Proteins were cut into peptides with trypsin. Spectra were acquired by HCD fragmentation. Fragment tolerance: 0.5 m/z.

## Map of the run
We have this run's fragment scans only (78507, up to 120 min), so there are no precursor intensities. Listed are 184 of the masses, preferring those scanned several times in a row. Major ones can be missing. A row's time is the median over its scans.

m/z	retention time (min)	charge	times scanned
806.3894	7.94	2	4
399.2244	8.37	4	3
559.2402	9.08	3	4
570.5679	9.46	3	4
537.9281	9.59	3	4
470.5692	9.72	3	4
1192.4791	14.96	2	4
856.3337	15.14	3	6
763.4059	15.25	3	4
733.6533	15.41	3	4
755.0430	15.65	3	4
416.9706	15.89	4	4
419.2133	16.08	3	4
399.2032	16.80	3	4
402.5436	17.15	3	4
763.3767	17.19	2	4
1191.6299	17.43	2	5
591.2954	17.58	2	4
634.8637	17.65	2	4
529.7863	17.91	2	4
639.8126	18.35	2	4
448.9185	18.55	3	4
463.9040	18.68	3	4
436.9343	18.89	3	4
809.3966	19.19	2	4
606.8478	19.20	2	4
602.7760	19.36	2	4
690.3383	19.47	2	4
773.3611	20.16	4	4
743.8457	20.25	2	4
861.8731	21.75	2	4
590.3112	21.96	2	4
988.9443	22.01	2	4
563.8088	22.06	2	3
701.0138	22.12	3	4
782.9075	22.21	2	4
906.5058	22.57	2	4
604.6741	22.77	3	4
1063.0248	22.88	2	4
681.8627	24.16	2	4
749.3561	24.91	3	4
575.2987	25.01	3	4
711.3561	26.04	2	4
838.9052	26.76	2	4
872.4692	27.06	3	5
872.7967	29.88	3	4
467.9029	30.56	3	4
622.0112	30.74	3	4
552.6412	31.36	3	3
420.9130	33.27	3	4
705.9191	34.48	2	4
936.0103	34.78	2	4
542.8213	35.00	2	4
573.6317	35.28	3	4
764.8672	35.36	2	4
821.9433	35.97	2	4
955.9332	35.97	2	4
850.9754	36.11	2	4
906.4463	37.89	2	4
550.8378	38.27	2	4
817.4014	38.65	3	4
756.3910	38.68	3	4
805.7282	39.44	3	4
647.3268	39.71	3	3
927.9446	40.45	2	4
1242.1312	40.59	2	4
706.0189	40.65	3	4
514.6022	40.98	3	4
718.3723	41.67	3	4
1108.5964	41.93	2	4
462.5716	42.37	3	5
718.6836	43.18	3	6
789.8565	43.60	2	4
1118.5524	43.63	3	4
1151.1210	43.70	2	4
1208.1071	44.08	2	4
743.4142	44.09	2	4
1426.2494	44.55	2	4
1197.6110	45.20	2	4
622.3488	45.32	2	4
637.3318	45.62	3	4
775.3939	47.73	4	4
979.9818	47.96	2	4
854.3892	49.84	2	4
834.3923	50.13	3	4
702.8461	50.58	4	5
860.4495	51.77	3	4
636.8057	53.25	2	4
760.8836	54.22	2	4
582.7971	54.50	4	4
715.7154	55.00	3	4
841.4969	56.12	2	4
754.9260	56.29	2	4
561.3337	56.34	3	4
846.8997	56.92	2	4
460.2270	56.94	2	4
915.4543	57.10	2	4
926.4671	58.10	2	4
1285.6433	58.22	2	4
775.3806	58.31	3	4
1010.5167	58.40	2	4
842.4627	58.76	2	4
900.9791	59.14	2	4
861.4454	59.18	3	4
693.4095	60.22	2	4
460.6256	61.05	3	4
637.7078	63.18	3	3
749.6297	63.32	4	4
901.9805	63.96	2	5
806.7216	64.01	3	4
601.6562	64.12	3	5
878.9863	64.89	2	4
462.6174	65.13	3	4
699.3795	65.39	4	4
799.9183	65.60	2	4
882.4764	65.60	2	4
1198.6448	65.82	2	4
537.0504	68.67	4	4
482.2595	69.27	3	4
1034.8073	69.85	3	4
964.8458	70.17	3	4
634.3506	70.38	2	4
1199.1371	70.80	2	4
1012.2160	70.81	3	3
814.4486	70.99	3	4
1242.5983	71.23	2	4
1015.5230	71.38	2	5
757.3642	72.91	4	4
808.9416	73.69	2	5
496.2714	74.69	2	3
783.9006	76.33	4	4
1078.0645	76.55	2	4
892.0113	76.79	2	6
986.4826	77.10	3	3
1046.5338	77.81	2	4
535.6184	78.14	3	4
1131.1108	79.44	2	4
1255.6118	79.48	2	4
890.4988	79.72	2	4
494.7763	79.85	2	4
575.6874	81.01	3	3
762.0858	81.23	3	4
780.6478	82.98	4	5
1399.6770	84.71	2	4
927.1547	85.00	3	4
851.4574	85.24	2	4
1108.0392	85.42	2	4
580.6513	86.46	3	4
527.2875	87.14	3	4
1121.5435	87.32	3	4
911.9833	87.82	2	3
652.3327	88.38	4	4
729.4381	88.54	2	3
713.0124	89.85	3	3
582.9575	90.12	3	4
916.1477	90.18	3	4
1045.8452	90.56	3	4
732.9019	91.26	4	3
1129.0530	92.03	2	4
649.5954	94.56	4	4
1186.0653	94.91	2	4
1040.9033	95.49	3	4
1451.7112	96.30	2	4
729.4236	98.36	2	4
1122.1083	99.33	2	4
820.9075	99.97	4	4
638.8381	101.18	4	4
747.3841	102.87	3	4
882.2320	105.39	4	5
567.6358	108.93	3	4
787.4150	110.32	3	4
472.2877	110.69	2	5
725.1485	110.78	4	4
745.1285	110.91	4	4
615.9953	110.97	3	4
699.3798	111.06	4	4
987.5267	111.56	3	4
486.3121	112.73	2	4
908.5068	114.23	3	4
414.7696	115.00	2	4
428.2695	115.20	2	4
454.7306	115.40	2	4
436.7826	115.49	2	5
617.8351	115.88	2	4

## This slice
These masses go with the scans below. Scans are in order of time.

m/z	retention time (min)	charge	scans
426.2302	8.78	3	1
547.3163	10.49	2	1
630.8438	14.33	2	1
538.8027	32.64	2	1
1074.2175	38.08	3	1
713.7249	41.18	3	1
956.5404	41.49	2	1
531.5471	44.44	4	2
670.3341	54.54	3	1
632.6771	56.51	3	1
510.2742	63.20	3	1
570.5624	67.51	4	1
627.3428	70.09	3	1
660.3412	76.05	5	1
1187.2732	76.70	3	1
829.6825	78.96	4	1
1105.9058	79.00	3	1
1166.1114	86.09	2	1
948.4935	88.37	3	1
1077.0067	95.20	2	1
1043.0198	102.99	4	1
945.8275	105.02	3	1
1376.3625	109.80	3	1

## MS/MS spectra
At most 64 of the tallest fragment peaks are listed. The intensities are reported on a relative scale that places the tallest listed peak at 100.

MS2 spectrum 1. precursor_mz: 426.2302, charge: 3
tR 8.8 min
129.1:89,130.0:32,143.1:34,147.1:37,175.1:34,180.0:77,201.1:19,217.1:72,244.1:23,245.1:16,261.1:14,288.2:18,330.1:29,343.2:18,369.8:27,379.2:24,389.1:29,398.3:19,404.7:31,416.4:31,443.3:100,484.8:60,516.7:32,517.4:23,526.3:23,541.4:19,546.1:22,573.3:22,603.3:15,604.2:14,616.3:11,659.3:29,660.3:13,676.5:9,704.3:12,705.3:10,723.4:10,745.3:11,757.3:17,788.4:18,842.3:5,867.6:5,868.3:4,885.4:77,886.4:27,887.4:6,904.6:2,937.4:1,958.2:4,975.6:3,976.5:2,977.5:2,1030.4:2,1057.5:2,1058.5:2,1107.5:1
Peptide: MLM[Oxidation]PEDKIRK
Posterior probability: 0.98
Annotated peaks: y1 = 147.1; y3 = 416.4; y5 = 659.3; y5²⁺ = 330.1; y6 = 788.4; y7 = 885.4; y7²⁺ = 443.3; y8²⁺ = 516.7; y9²⁺ = 573.3; y1-H2O = 129.1; y3-H2O = 398.3; y4-H2O = 526.3; y7-H2O = 867.6; a2 = 217.1; y5 iso1 = 660.3; y7 iso1 = 886.4

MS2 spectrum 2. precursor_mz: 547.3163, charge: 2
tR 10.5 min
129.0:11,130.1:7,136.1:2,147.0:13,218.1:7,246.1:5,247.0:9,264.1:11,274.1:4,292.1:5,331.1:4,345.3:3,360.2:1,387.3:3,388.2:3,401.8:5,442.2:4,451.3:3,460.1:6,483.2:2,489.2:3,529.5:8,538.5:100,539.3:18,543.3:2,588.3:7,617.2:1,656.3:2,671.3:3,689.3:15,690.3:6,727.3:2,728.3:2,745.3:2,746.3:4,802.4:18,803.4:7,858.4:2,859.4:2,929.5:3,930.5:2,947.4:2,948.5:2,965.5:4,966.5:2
Peptide: QYLTKELAK
Posterior probability: 0.99
Annotated peaks: y1 = 147.0; y2 = 218.1; y3 = 331.1; y4 = 460.1; y5 = 588.3; y6 = 689.3; y6²⁺ = 345.3; y7 = 802.4; y7²⁺ = 401.8; y8 = 965.5; y8²⁺ = 483.2; b2 = 292.1; y1-H2O = 129.0; y4-H2O = 442.2; y6-H2O = 671.3; y8-NH3 = 948.5; b2-H2O = 274.1; b3-NH3 = 388.2; b4-NH3 = 489.2; b5-NH3 = 617.2; b6-H2O = 745.3; b6-NH3 = 746.3; b7-H2O = 858.4; b7-NH3 = 859.4; b8-H2O = 929.5; a2 = 264.1; p-H2O²⁺ = 538.5; p-NH3²⁺ = 539.3; imm(Y) = 136.1; y6 iso1 = 690.3; y7 iso1 = 803.4; y8 iso1 = 966.5

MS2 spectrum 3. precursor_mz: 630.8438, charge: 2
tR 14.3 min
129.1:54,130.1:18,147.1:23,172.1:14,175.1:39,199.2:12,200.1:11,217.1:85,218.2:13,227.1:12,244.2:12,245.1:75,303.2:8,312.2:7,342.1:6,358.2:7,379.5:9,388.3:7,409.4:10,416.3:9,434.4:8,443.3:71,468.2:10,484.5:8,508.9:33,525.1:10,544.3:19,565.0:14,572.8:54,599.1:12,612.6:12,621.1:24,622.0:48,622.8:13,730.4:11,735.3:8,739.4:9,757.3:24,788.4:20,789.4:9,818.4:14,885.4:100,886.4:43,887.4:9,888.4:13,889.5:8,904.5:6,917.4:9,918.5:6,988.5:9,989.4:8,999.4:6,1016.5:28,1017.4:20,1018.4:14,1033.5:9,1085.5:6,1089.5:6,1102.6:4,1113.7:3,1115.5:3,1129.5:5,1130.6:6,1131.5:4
Compared with scan 1, this peptide measures about 16.00 Da lighter. The peaks in common include scan 1's y1, y3, y6, y7 and y7²⁺. Shifted by that mass, divided by the ion's charge: scan 1's y8²⁺ to 508.9.
Peptide: MLMPEDKIRK
Posterior probability: 0.99
Annotated peaks: y1 = 147.1; y2 = 303.2; y3 = 416.3; y4 = 544.3; y6 = 788.4; y7 = 885.4; y7²⁺ = 443.3; y8 = 1016.5; y8²⁺ = 508.9; y9 = 1129.5; b2 = 245.1; y1-H2O = 129.1; y7-H2O²⁺ = 434.4; y8-NH3 = 999.4; b2-H2O = 227.1; b3-H2O = 358.2; a2 = 217.1; p-H2O²⁺ = 622.0; y6 iso1 = 789.4; y7 iso1 = 886.4; y8 iso1 = 1017.4

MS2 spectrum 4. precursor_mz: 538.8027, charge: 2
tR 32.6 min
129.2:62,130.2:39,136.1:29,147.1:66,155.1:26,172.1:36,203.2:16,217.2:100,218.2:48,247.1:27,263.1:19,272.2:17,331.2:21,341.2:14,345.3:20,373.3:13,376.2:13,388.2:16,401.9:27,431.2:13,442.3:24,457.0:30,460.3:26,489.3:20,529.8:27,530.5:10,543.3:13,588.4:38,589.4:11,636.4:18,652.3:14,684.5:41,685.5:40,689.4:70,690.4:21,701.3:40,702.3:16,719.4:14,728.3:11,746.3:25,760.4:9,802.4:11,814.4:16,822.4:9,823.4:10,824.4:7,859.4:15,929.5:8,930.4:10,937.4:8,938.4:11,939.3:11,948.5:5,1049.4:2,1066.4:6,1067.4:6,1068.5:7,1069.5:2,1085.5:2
Against scan 2, the neutral mass is about 17.03 Da lighter. The peaks in common include scan 2's y2, y3, y4, y5, y6, y6²⁺, y7 and y7²⁺.
Peptide: [Gln->pyro-Glu]-QYLTKELAK
Posterior probability: 0.99
Annotated peaks: y1 = 147.1; y2 = 218.2; y3 = 331.2; y4 = 460.3; y5 = 588.4; y6 = 689.4; y6²⁺ = 345.3; y7 = 802.4; y7²⁺ = 401.9; b3 = 388.2; b4 = 489.3; b6 = 746.3; b7 = 859.4; b8 = 930.4; y1-H2O = 129.2; y4-H2O = 442.3; y8-NH3 = 948.5; b6-H2O = 728.3; a2 = 247.1; p-H2O²⁺ = 529.8; imm(Y) = 136.1; y5 iso1 = 589.4; y6 iso1 = 690.4

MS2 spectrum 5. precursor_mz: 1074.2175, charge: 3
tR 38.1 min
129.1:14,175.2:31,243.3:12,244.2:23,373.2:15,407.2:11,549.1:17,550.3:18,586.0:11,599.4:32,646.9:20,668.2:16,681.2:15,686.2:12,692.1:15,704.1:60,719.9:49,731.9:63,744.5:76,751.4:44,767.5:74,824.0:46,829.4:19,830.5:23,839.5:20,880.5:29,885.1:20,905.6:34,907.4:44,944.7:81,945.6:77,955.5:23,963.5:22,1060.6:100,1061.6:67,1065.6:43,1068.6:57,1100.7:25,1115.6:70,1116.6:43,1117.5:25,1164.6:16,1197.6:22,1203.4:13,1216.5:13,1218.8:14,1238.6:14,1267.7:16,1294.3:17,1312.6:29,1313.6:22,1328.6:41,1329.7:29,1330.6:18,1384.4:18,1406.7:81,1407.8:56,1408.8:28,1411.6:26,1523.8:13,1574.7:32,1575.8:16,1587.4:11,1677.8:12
Peptide: HRIVGIHTEGAYQAIYVDTPGLHMEEKR
Posterior probability: 0.99
Annotated peaks: y1 = 175.2; y5 = 692.1; y6 = 829.4; y10 = 1197.6; y10²⁺ = 599.4; y11 = 1312.6; y12 = 1411.6; y13 = 1574.7; b3 = 407.2; b10 = 1100.7; b12²⁺ = 668.2; b13²⁺ = 731.9; b14²⁺ = 767.5; b15²⁺ = 824.0; b16²⁺ = 905.6; b17²⁺ = 955.5; b27²⁺ = 1523.8; p-H2O³⁺ = 1068.6; y11 iso1 = 1313.6; y13 iso1 = 1575.8

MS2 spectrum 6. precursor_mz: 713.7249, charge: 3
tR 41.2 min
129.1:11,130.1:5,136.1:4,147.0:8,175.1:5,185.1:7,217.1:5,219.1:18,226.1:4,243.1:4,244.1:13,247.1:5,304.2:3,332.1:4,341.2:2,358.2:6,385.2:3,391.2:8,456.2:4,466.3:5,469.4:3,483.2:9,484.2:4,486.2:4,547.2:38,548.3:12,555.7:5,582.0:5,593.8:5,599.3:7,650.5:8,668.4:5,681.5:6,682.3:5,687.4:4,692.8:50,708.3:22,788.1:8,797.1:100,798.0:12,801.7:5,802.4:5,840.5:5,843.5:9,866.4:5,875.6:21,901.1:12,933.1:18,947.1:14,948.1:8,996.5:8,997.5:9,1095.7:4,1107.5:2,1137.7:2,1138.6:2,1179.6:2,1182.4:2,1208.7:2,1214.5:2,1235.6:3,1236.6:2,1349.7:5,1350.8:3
Peptide: M[Oxidation]VGKDPRSDIALIQIQNPK
Posterior probability: 0.99
Annotated peaks: y1 = 147.0; y2 = 244.1; y3 = 358.2; y4 = 486.2; y5 = 599.3; y7 = 840.5; y10 = 1137.7; y14²⁺ = 797.1; y17²⁺ = 947.1; y18²⁺ = 996.5; b2 = 247.1; b3 = 304.2; b5 = 547.2; b11²⁺ = 593.8; b12²⁺ = 650.5; b18²⁺ = 997.5; y1-H2O = 129.1; y2-H2O = 226.1; y3-NH3 = 341.2; y11-NH3 = 1235.6; y14-H2O²⁺ = 788.1; a2 = 219.1; b5 iso1 = 548.3; y10 iso1 = 1138.6; y11-NH3 iso1 = 1236.6

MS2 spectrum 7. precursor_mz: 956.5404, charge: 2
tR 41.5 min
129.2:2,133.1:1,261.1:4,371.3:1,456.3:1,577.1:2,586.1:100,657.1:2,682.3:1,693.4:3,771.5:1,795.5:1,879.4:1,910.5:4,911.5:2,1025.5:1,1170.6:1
Peptide: no peptide assigned

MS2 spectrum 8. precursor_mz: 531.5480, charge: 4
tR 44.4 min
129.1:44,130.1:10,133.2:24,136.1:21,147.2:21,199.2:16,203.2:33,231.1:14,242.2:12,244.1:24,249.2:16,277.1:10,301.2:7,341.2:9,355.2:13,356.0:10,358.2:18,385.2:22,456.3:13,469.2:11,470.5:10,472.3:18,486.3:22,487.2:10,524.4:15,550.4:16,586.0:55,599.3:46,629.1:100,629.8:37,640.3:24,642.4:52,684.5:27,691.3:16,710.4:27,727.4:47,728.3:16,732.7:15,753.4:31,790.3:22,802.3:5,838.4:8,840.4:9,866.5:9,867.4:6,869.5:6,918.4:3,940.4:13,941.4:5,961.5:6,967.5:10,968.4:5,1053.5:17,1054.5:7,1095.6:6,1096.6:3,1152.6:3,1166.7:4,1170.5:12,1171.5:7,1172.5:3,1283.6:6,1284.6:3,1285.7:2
Against scan 6, the neutral mass is about 15.99 Da lighter. Recurring here: scan 6's y1, y2, y3, y4, y5 and y7. Shifted by that mass, divided by the ion's charge: that scan's b2 to 231.1, b11²⁺ to 586.0, b12²⁺ to 642.4.
Peptide: MVGKDPRSDIALIQIQNPK
Posterior probability: 0.99
Annotated peaks: y1 = 147.2; y2 = 244.1; y3 = 358.2; y4 = 486.3; y5 = 599.3; y6 = 727.4; y7 = 840.4; y16²⁺ = 918.4; b2 = 231.1; b10²⁺ = 550.4; b11 = 1170.5; b11²⁺ = 586.0; b12 = 1283.6; b12²⁺ = 642.4; b17²⁺ = 940.4; y1-H2O = 129.1; y3-NH3 = 341.2; y4-NH3 = 469.2; y6-NH3 = 710.4; b11-H2O = 1152.6; a2 = 203.2; y6 iso1 = 728.3; b11 iso1 = 1171.5; b12 iso1 = 1284.6

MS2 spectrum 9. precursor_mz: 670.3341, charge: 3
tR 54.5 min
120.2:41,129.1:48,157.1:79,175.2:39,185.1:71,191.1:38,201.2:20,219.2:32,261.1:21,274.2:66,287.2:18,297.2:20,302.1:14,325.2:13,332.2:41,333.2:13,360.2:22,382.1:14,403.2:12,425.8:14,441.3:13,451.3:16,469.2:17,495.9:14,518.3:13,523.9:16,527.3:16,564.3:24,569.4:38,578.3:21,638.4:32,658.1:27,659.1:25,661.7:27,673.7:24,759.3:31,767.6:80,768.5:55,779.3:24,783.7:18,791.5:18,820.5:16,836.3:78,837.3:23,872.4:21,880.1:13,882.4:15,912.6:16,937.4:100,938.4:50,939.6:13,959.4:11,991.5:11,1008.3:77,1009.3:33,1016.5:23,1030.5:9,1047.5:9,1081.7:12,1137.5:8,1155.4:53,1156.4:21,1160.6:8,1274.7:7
Peptide: no confident match

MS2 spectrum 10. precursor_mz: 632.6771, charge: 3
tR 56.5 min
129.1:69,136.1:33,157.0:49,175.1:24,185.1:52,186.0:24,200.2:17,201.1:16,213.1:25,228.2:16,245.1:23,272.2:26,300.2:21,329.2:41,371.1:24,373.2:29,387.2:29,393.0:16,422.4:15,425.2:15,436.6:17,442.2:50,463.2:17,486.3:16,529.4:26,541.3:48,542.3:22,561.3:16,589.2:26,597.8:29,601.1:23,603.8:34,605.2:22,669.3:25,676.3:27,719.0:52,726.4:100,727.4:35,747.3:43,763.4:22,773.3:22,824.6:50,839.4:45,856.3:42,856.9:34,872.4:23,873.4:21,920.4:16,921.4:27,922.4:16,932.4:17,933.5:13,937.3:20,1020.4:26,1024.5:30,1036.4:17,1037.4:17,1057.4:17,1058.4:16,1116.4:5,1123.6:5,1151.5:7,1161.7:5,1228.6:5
Peptide: SPDAM[Oxidation]RVVGQLGQVLGPR
Posterior probability: 0.99
Annotated peaks: y1 = 175.1; y2 = 272.2; y3 = 329.2; y4 = 442.2; y5 = 541.3; y7 = 726.4; y8 = 839.4; y10 = 1024.5; y11 = 1123.6; y14²⁺ = 763.4; y16²⁺ = 856.3; y17³⁺ = 603.8; b2 = 185.1; b3 = 300.2; b4 = 371.1; b7 = 773.3; b7²⁺ = 387.2; b8 = 872.4; b8²⁺ = 436.6; b10 = 1057.4; b10²⁺ = 529.4; y4-NH3 = 425.2; b14-H2O²⁺ = 719.0; a2 = 157.0; y6 or b13-H2O²⁺ = 669.3; y5 iso1 = 542.3; y7 iso1 = 727.4

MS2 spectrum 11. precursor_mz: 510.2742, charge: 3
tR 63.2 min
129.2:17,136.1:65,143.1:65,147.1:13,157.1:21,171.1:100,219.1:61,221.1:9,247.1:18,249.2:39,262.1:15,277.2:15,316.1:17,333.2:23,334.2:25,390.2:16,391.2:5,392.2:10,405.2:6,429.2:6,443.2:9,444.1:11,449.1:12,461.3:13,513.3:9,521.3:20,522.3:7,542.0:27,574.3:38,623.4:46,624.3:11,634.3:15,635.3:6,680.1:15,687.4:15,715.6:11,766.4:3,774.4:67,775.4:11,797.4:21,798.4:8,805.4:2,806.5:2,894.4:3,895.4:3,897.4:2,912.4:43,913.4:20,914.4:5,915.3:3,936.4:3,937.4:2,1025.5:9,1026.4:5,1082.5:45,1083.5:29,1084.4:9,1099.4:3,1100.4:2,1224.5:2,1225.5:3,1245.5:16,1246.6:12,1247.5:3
Peptide: VALYGIDYLMKDK
Posterior probability: 0.99
Annotated peaks: y1 = 147.1; y2 = 262.1; y3 = 390.2; y4 = 521.3; y5 = 634.3; y6 = 797.4; y7 = 912.4; y8 = 1025.5; y8²⁺ = 513.3; y9 = 1082.5; y9²⁺ = 542.0; y10 = 1245.5; y10²⁺ = 623.4; y11²⁺ = 680.1; y12²⁺ = 715.6; b2 = 171.1; b8 = 895.4; y1-H2O = 129.2; y7-H2O = 894.4; b4-H2O = 429.2; a2 = 143.1; imm(Y) = 136.1; y3 iso1 = 391.2; y4 iso1 = 522.3; y5 iso1 = 635.3; y6 iso1 = 798.4; y7 iso1 = 913.4; y8 iso1 = 1026.4; y9 iso1 = 1083.5; y10 iso1 = 1246.6

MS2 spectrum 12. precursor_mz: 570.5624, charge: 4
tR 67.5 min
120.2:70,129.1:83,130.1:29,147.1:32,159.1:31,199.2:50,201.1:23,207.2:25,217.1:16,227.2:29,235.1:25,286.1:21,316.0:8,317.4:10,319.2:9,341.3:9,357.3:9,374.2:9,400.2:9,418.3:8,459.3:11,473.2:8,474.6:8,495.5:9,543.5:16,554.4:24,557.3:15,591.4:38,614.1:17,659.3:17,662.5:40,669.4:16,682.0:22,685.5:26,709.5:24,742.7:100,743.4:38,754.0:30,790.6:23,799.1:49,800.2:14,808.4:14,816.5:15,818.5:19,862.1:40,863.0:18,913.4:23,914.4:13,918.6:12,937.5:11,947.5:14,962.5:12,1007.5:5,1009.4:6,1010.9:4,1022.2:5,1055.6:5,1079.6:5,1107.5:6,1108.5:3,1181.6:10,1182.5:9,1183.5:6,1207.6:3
Peptide: LGDASLSEGLEQHLLGLKVGDK
Posterior probability: 0.99
Annotated peaks: y1 = 147.1; y3 = 319.2; y4 = 418.3; y6 = 659.3; y10 = 1079.6; y11 = 1207.6; y14²⁺ = 754.0; y15²⁺ = 818.5; y16²⁺ = 862.1; y17²⁺ = 918.6; y18²⁺ = 962.5; b3 = 286.1; b4 = 357.3; b6 = 557.3; b20²⁺ = 1009.4; y1-H2O = 129.1; y4-H2O = 400.2; b13²⁺ or y12²⁺ = 669.4

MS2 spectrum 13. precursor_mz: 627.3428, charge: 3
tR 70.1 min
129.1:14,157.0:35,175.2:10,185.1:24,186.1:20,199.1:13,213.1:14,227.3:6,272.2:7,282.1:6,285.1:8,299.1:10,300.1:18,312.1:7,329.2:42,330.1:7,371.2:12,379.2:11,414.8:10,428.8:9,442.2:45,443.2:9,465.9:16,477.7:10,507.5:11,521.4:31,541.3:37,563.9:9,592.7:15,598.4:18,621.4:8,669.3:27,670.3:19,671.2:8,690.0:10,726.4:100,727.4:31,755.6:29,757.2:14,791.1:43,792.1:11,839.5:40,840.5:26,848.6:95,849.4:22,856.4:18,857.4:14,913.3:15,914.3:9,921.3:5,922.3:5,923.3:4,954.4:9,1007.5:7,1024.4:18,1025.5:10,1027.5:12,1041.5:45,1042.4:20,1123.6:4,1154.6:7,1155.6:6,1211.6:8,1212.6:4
Compared with scan 10, the neutral mass is about 16.00 Da lighter. Recurring here: scan 10's y1, y2, y3, y4, y5, y7, y8 and y11. Moved by the same mass, divided by the ion's charge: scan 10's b7 to 757.2, b7²⁺ to 379.2, b8 to 856.4, b8²⁺ to 428.8, b10 to 1041.5.
Peptide: SPDAMRVVGQLGQVLGPR
Posterior probability: 0.99
Annotated peaks: y1 = 175.2; y2 = 272.2; y3 = 329.2; y4 = 442.2; y5 = 541.3; y6 = 669.3; y7 = 726.4; y8 = 839.5; y11 = 1123.6; y13²⁺ = 690.0; y14²⁺ = 755.6; y15²⁺ = 791.1; y16²⁺ = 848.6; y17³⁺ = 598.4; b2 = 185.1; b3 = 300.1; b4 = 371.2; b7 = 757.2; b7²⁺ = 379.2; b8 = 856.4; b8²⁺ = 428.8; b9 = 913.3; b10 = 1041.5; b10²⁺ = 521.4; b11 = 1154.6; b12 = 1211.6; y3-NH3 = 312.1; y10-NH3 = 1007.5; b3-H2O = 282.1; a2 or y1-H2O = 157.0; y10 or b10-NH3 = 1024.4; p-H2O³⁺ = 621.4; y4 iso1 = 443.2; y7 iso1 = 727.4; y8 iso1 = 840.5; b9 iso1 = 914.3; b10 iso1 = 1042.4; b11 iso1 = 1155.6; b12 iso1 = 1212.6

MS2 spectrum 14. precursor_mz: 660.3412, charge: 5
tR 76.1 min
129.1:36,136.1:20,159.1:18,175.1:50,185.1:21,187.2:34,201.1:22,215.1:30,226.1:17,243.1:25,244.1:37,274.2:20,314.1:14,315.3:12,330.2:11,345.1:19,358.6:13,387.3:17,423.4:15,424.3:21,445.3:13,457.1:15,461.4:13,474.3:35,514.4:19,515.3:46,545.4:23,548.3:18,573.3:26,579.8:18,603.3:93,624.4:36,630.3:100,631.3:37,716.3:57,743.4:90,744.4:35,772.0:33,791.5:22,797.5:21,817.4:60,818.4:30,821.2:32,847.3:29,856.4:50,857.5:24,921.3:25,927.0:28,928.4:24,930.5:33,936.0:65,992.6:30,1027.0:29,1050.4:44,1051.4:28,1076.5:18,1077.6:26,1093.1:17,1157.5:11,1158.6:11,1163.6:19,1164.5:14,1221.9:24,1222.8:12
Peptide: TDKPRLEDKDDLDVTELSNEQLLDQLVR
Posterior probability: 0.99
Annotated peaks: y1 = 175.1; y2 = 274.2; y3 = 387.3; y4 = 515.3; y5 = 630.3; y6 = 743.4; y7 = 856.4; y18²⁺ = 1050.4; b3 = 345.1; b14²⁺ = 821.2; b16²⁺ = 936.0; b16³⁺ = 624.4; b17²⁺ = 992.6; b19²⁺ = 1093.1; b20²⁺ = 1157.5; b21²⁺ = 1221.9; b4-H2O = 424.3; b16-H2O²⁺ = 927.0; b18-H2O²⁺ = 1027.0; y5 iso1 = 631.3; y6 iso1 = 744.4; y7 iso1 = 857.5

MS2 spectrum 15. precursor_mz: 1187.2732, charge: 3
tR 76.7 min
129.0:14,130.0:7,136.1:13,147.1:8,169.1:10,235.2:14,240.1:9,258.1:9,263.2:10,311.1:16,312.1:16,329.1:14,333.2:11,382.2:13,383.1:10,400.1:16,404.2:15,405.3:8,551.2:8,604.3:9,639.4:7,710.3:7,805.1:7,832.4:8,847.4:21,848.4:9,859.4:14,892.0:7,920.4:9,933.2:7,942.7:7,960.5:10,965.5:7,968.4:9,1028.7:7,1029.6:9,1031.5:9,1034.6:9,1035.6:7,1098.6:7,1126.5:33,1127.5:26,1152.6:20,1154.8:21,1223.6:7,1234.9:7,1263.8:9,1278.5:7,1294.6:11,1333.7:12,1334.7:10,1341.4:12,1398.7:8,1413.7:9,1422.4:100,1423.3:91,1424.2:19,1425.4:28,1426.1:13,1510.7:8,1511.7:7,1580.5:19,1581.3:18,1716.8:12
Peptide: QEAAPAAAPAPAAGVKEVNVPDIGGDEVEVTEVMVK as its M+1 isotope
Posterior probability: 0.90
Annotated peaks: y1 = 147.1; y16 = 1716.8; y18²⁺ = 965.5; y26²⁺ = 1341.4; y28²⁺ = 1425.4; y32²⁺ = 1580.5; b2 = 258.1; b3 = 329.1; b4 = 400.1; b8 = 710.3; b9²⁺ = 404.2; b27²⁺ = 1263.8; y1-H2O = 129.0; b2-H2O = 240.1; b3-H2O = 311.1; b4-H2O = 382.2; b6-NH3 = 551.2; b12-NH3 = 1029.6

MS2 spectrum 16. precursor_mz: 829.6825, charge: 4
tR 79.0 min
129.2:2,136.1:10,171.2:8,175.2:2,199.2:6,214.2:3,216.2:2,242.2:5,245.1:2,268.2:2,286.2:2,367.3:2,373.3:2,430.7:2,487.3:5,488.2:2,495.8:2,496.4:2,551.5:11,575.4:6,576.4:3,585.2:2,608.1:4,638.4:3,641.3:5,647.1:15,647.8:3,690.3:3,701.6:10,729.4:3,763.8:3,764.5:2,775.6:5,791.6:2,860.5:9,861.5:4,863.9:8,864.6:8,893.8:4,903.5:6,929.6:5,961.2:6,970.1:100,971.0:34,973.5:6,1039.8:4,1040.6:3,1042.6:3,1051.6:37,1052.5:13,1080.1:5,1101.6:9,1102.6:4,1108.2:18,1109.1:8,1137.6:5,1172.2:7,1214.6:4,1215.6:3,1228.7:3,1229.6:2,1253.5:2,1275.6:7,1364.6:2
Peptide: VVSKDSLMLQLYPDAELRESHTIDVLMGR
Posterior probability: 0.99
Annotated peaks: y1 = 175.2; y5 = 575.4; y6 = 690.3; y15²⁺ = 863.9; y17²⁺ = 970.1; y17³⁺ = 647.1; y18²⁺ = 1051.6; y18³⁺ = 701.6; y19²⁺ = 1108.2; y20²⁺ = 1172.2; y21²⁺ = 1228.7; b2 = 199.2; b3 = 286.2; b7 = 729.4; b8 = 860.5; b9 = 973.5; b9²⁺ = 487.3; b10 = 1101.6; b10²⁺ = 551.5; b11 = 1214.6; y2-H2O = 214.2; b3-H2O = 268.2; a2 = 171.2; imm(Y) = 136.1; b8 iso1 = 861.5; b10 iso1 = 1102.6; b11 iso1 = 1215.6

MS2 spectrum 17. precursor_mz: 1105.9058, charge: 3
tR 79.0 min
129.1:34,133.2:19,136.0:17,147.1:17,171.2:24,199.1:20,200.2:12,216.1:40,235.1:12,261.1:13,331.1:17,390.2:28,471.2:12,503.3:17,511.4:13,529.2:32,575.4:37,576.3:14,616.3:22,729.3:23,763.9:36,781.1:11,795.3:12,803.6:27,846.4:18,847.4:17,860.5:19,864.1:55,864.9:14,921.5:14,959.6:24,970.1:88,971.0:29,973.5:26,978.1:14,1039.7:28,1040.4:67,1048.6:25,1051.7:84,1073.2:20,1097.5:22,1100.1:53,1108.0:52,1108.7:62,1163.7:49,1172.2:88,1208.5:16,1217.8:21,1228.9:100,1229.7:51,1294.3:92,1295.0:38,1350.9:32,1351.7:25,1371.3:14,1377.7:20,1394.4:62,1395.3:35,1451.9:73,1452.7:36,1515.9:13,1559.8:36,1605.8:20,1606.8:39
The same neutral mass as scan 16, at another charge and at about the same time. Recurring here: that scan's b9, y5, y15²⁺, y17²⁺, y18²⁺, y19²⁺, y20²⁺ and y21²⁺.
Peptide: VVSKDSLMLQLYPDAELRESHTIDVLMGR
Posterior probability: 0.99
Annotated peaks: y5 = 575.4; y7 = 803.6; y13²⁺ = 763.9; y15²⁺ = 864.1; y16²⁺ = 921.5; y17²⁺ = 970.1; y18²⁺ = 1051.7; y19²⁺ = 1108.0; y20²⁺ = 1172.2; y21²⁺ = 1228.9; y22²⁺ = 1294.3; y23²⁺ = 1350.9; y24²⁺ = 1394.4; y25²⁺ = 1451.9; y26²⁺ = 1515.9; y28³⁺ = 1073.2; b2 = 199.1; b5 = 529.2; b6 = 616.3; b7 = 729.3; b8 = 860.5; b9 = 973.5; b12 = 1377.7; b14²⁺ = 795.3; b24²⁺ = 1371.3; b5-H2O = 511.4; a2 = 171.2; p-H2O³⁺ = 1100.1; imm(Y) = 136.0; y5 iso1 = 576.3

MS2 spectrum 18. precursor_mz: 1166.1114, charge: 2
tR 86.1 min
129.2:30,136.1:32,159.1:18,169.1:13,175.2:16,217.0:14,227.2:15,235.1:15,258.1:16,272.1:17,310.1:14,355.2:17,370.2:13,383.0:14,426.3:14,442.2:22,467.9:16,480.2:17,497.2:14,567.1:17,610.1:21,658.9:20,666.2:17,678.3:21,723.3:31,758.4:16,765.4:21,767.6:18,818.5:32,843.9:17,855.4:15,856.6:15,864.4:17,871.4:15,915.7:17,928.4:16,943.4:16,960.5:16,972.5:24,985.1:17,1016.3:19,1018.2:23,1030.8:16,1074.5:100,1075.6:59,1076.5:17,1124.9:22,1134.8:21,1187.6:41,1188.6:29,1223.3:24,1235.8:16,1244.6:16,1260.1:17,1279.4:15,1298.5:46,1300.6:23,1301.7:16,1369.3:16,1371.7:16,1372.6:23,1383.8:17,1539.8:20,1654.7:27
Peptide: AAASFSPEQAALLPLGEPTAVYK
Posterior probability: 0.90
Annotated peaks: y2 = 310.1; y4 = 480.2; y6 = 678.3; y8 = 864.4; y10 = 1074.5; y11 = 1187.6; y12 = 1300.6; y13 = 1371.7; y19²⁺ = 1016.3; y1-H2O = 129.2; b9-H2O = 871.4; b10-NH3 = 943.4; b10 or y9-NH3 = 960.5; imm(Y) = 136.1; y10 iso1 = 1075.6; y11 iso1 = 1188.6; y12 iso1 = 1301.7

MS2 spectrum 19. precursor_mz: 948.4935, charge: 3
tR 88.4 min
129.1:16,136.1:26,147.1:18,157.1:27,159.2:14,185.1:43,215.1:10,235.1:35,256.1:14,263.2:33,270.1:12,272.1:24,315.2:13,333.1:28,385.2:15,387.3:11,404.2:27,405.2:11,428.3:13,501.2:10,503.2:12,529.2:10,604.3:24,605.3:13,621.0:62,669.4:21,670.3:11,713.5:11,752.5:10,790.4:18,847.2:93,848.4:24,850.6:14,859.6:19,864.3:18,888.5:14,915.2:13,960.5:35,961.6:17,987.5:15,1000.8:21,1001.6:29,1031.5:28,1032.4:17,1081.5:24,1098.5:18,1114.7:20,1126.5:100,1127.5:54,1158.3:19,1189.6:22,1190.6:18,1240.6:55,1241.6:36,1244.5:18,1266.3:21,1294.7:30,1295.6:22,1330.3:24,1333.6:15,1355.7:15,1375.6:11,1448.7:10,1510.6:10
Peptide: IAAGDTSNLGDTSTLADPGVVEKLLEEK
Posterior probability: 0.99
Annotated peaks: y1 = 147.1; y7 = 888.5; y8 = 987.5; y11 = 1240.6; y11²⁺ = 621.0; y12 = 1355.7; y16²⁺ = 864.3; y17²⁺ = 915.2; y19²⁺ = 1000.8; y21²⁺ = 1114.7; y22²⁺ = 1158.3; y24²⁺ = 1266.3; y25²⁺ = 1294.7; y26²⁺ = 1330.3; b2 = 185.1; b3 = 256.1; b5 = 428.3; b6 = 529.2; y1-H2O = 129.1; y3-H2O = 387.3; a2 or b4²⁺ = 157.1; y4-NH3 or a6 = 501.2; y11 iso1 = 1241.6

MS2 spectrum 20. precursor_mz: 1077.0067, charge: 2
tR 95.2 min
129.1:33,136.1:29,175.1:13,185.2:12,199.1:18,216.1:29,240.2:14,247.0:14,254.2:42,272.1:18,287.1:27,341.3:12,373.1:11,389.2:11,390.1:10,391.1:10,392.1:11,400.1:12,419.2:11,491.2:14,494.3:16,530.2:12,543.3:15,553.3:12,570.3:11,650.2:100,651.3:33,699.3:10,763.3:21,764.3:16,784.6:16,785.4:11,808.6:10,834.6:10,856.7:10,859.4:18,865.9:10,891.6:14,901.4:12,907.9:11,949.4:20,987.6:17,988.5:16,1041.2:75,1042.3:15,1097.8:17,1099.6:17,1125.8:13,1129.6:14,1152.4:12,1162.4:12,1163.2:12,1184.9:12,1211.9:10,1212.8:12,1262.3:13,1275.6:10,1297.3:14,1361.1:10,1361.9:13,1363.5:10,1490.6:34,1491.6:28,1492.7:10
Peptide: ATVFEDPELSDWLPYQDK
Posterior probability: 0.99
Annotated peaks: y3 = 390.1; y4 = 553.3; y5 = 650.2; y6 = 763.3; y7 = 949.4; y12 = 1490.6; y17²⁺ = 1041.2; b3 = 272.1; b4 = 419.2; y1-H2O = 129.1; y3-NH3 = 373.1; b3-H2O = 254.2; b5-H2O = 530.2; imm(Y) = 136.1; y5 iso1 = 651.3; y12 iso1 = 1491.6

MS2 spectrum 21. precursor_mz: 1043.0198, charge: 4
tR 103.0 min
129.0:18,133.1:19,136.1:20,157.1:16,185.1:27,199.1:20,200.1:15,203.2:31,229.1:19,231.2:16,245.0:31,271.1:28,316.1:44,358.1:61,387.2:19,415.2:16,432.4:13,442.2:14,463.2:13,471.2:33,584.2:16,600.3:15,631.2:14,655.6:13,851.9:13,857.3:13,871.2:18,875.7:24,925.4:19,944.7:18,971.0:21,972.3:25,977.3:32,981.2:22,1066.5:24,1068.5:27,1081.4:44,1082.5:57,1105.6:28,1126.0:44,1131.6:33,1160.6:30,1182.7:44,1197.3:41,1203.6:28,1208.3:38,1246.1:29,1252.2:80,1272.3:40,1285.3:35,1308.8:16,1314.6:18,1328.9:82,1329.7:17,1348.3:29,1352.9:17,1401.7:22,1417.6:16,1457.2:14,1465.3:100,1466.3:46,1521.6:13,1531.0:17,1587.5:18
Peptide: IAMVFQSFALMPHMTVLDNTAFGMELAGINAEERREK as its M+1 isotope
Posterior probability: 0.90
Annotated peaks: y3 = 432.4; y15²⁺ = 851.9; y16²⁺ = 925.4; y19²⁺ = 1068.5; y20²⁺ = 1126.0; y21²⁺ = 1182.7; y24²⁺ = 1348.3; y26²⁺ = 1465.3; y26³⁺ = 977.3; y27²⁺ = 1531.0; y28²⁺ = 1587.5; y29³⁺ = 1082.5; y30³⁺ = 1131.6; y33³⁺ = 1252.2; y34³⁺ = 1285.3; y35³⁺ = 1328.9; b2 = 185.1; b3 = 316.1; b4 = 415.2; y1-H2O = 129.0; a2 = 157.1; a4 = 387.2; a12 = 1308.8; b21²⁺ or y31³⁺ = 1160.6

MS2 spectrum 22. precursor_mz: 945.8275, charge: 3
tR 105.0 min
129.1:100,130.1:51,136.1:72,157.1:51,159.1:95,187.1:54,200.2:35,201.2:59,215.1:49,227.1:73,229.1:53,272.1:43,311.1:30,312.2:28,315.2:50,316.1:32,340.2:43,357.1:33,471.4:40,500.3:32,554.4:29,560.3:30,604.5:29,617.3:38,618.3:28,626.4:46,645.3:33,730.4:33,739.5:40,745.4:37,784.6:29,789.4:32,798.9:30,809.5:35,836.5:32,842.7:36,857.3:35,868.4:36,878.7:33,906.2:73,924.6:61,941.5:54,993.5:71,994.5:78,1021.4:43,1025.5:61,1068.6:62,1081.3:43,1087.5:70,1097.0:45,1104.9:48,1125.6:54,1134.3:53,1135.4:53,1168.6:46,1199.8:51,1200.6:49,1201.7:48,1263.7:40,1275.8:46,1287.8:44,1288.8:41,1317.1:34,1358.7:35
Peptide: M[Oxidation]YKENITEPEILASLDELIGRWAK
Posterior probability: 0.99
Annotated peaks: y4 = 560.3; y5 = 617.3; y6 = 730.4; y9 = 1087.5; y11 = 1287.8; y12 = 1358.7; y15²⁺ = 857.3; y16²⁺ = 906.2; y16³⁺ = 604.5; y18²⁺ = 1021.4; y22³⁺ = 842.7; b2 = 311.1; b8 = 1025.5; b10²⁺ = 626.4; b12²⁺ = 739.5; y1-H2O = 129.1; imm(Y) = 136.1; imm(W) = 159.1; y11 iso1 = 1288.8

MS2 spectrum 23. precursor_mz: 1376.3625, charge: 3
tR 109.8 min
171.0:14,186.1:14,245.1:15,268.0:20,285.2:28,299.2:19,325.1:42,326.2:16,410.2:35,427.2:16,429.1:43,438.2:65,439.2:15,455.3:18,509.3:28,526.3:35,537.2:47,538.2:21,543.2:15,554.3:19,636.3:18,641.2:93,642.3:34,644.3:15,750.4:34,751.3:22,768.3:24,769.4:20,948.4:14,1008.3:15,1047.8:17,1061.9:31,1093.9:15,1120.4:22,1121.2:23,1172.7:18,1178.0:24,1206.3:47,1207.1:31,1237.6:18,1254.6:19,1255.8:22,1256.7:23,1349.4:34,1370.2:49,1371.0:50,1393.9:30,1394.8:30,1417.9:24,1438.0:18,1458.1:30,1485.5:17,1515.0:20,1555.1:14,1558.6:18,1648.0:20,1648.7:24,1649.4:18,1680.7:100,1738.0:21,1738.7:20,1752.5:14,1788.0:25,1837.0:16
Peptide: QGVGLVVDPM[Oxidation]SLQ[Deamidated]YLVGGSVDYTEGLEGSRFIVTNPNAK
Posterior probability: 0.65
Alternatives: other, probability 0.35
Annotated peaks: y4 = 429.1; y5 = 543.2; y6 = 644.3; y22²⁺ = 1178.0; y23²⁺ = 1206.3; y24²⁺ = 1255.8; y26²⁺ = 1393.9; y27²⁺ = 1458.1; y28²⁺ = 1515.0; y29²⁺ = 1558.6; y31²⁺ = 1680.7; y32²⁺ = 1738.0; y34²⁺ = 1837.0; b2 = 186.1; b3 = 285.2; b5 = 455.3; b6 = 554.3; b8 = 768.3; b3-NH3 = 268.0; b4-NH3 = 325.1; b5-NH3 = 438.2; b7-NH3 = 636.3; b8-H2O = 750.4; a5 = 427.2; y5-NH3 or a6 = 526.3; p-H2O³⁺ = 1370.2; b5-NH3 iso1 = 439.2; b8-H2O iso1 = 751.3

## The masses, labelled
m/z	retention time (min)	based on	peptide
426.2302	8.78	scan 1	MLM[Oxidation]PEDKIRK
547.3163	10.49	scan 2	QYLTKELAK
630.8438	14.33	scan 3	MLMPEDKIRK
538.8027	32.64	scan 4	[Gln->pyro-Glu]-QYLTKELAK
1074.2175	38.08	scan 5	HRIVGIHTEGAYQAIYVDTPGLHMEEKR
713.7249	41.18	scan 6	M[Oxidation]VGKDPRSDIALIQIQNPK
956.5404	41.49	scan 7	unknown
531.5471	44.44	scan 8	MVGKDPRSDIALIQIQNPK
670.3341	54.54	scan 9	unknown
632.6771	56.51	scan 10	SPDAM[Oxidation]RVVGQLGQVLGPR
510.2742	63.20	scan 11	VALYGIDYLMKDK
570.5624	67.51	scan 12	LGDASLSEGLEQHLLGLKVGDK
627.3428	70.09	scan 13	SPDAMRVVGQLGQVLGPR
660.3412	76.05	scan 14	TDKPRLEDKDDLDVTELSNEQLLDQLVR
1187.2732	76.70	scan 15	QEAAPAAAPAPAAGVKEVNVPDIGGDEVEVTEVMVK as its M+1 isotope
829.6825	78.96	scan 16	VVSKDSLMLQLYPDAELRESHTIDVLMGR
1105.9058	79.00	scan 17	VVSKDSLMLQLYPDAELRESHTIDVLMGR
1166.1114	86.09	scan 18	AAASFSPEQAALLPLGEPTAVYK
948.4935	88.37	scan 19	IAAGDTSNLGDTSTLADPGVVEKLLEEK
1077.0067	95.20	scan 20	ATVFEDPELSDWLPYQDK
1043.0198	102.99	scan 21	IAMVFQSFALMPHMTVLDNTAFGMELAGINAEERREK as its M+1 isotope
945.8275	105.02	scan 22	M[Oxidation]YKENITEPEILASLDELIGRWAK
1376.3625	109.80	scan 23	QGVGLVVDPM[Oxidation]SLQ[Deamidated]YLVGGSVDYTEGLEGSRFIVTNPNAK (uncertain)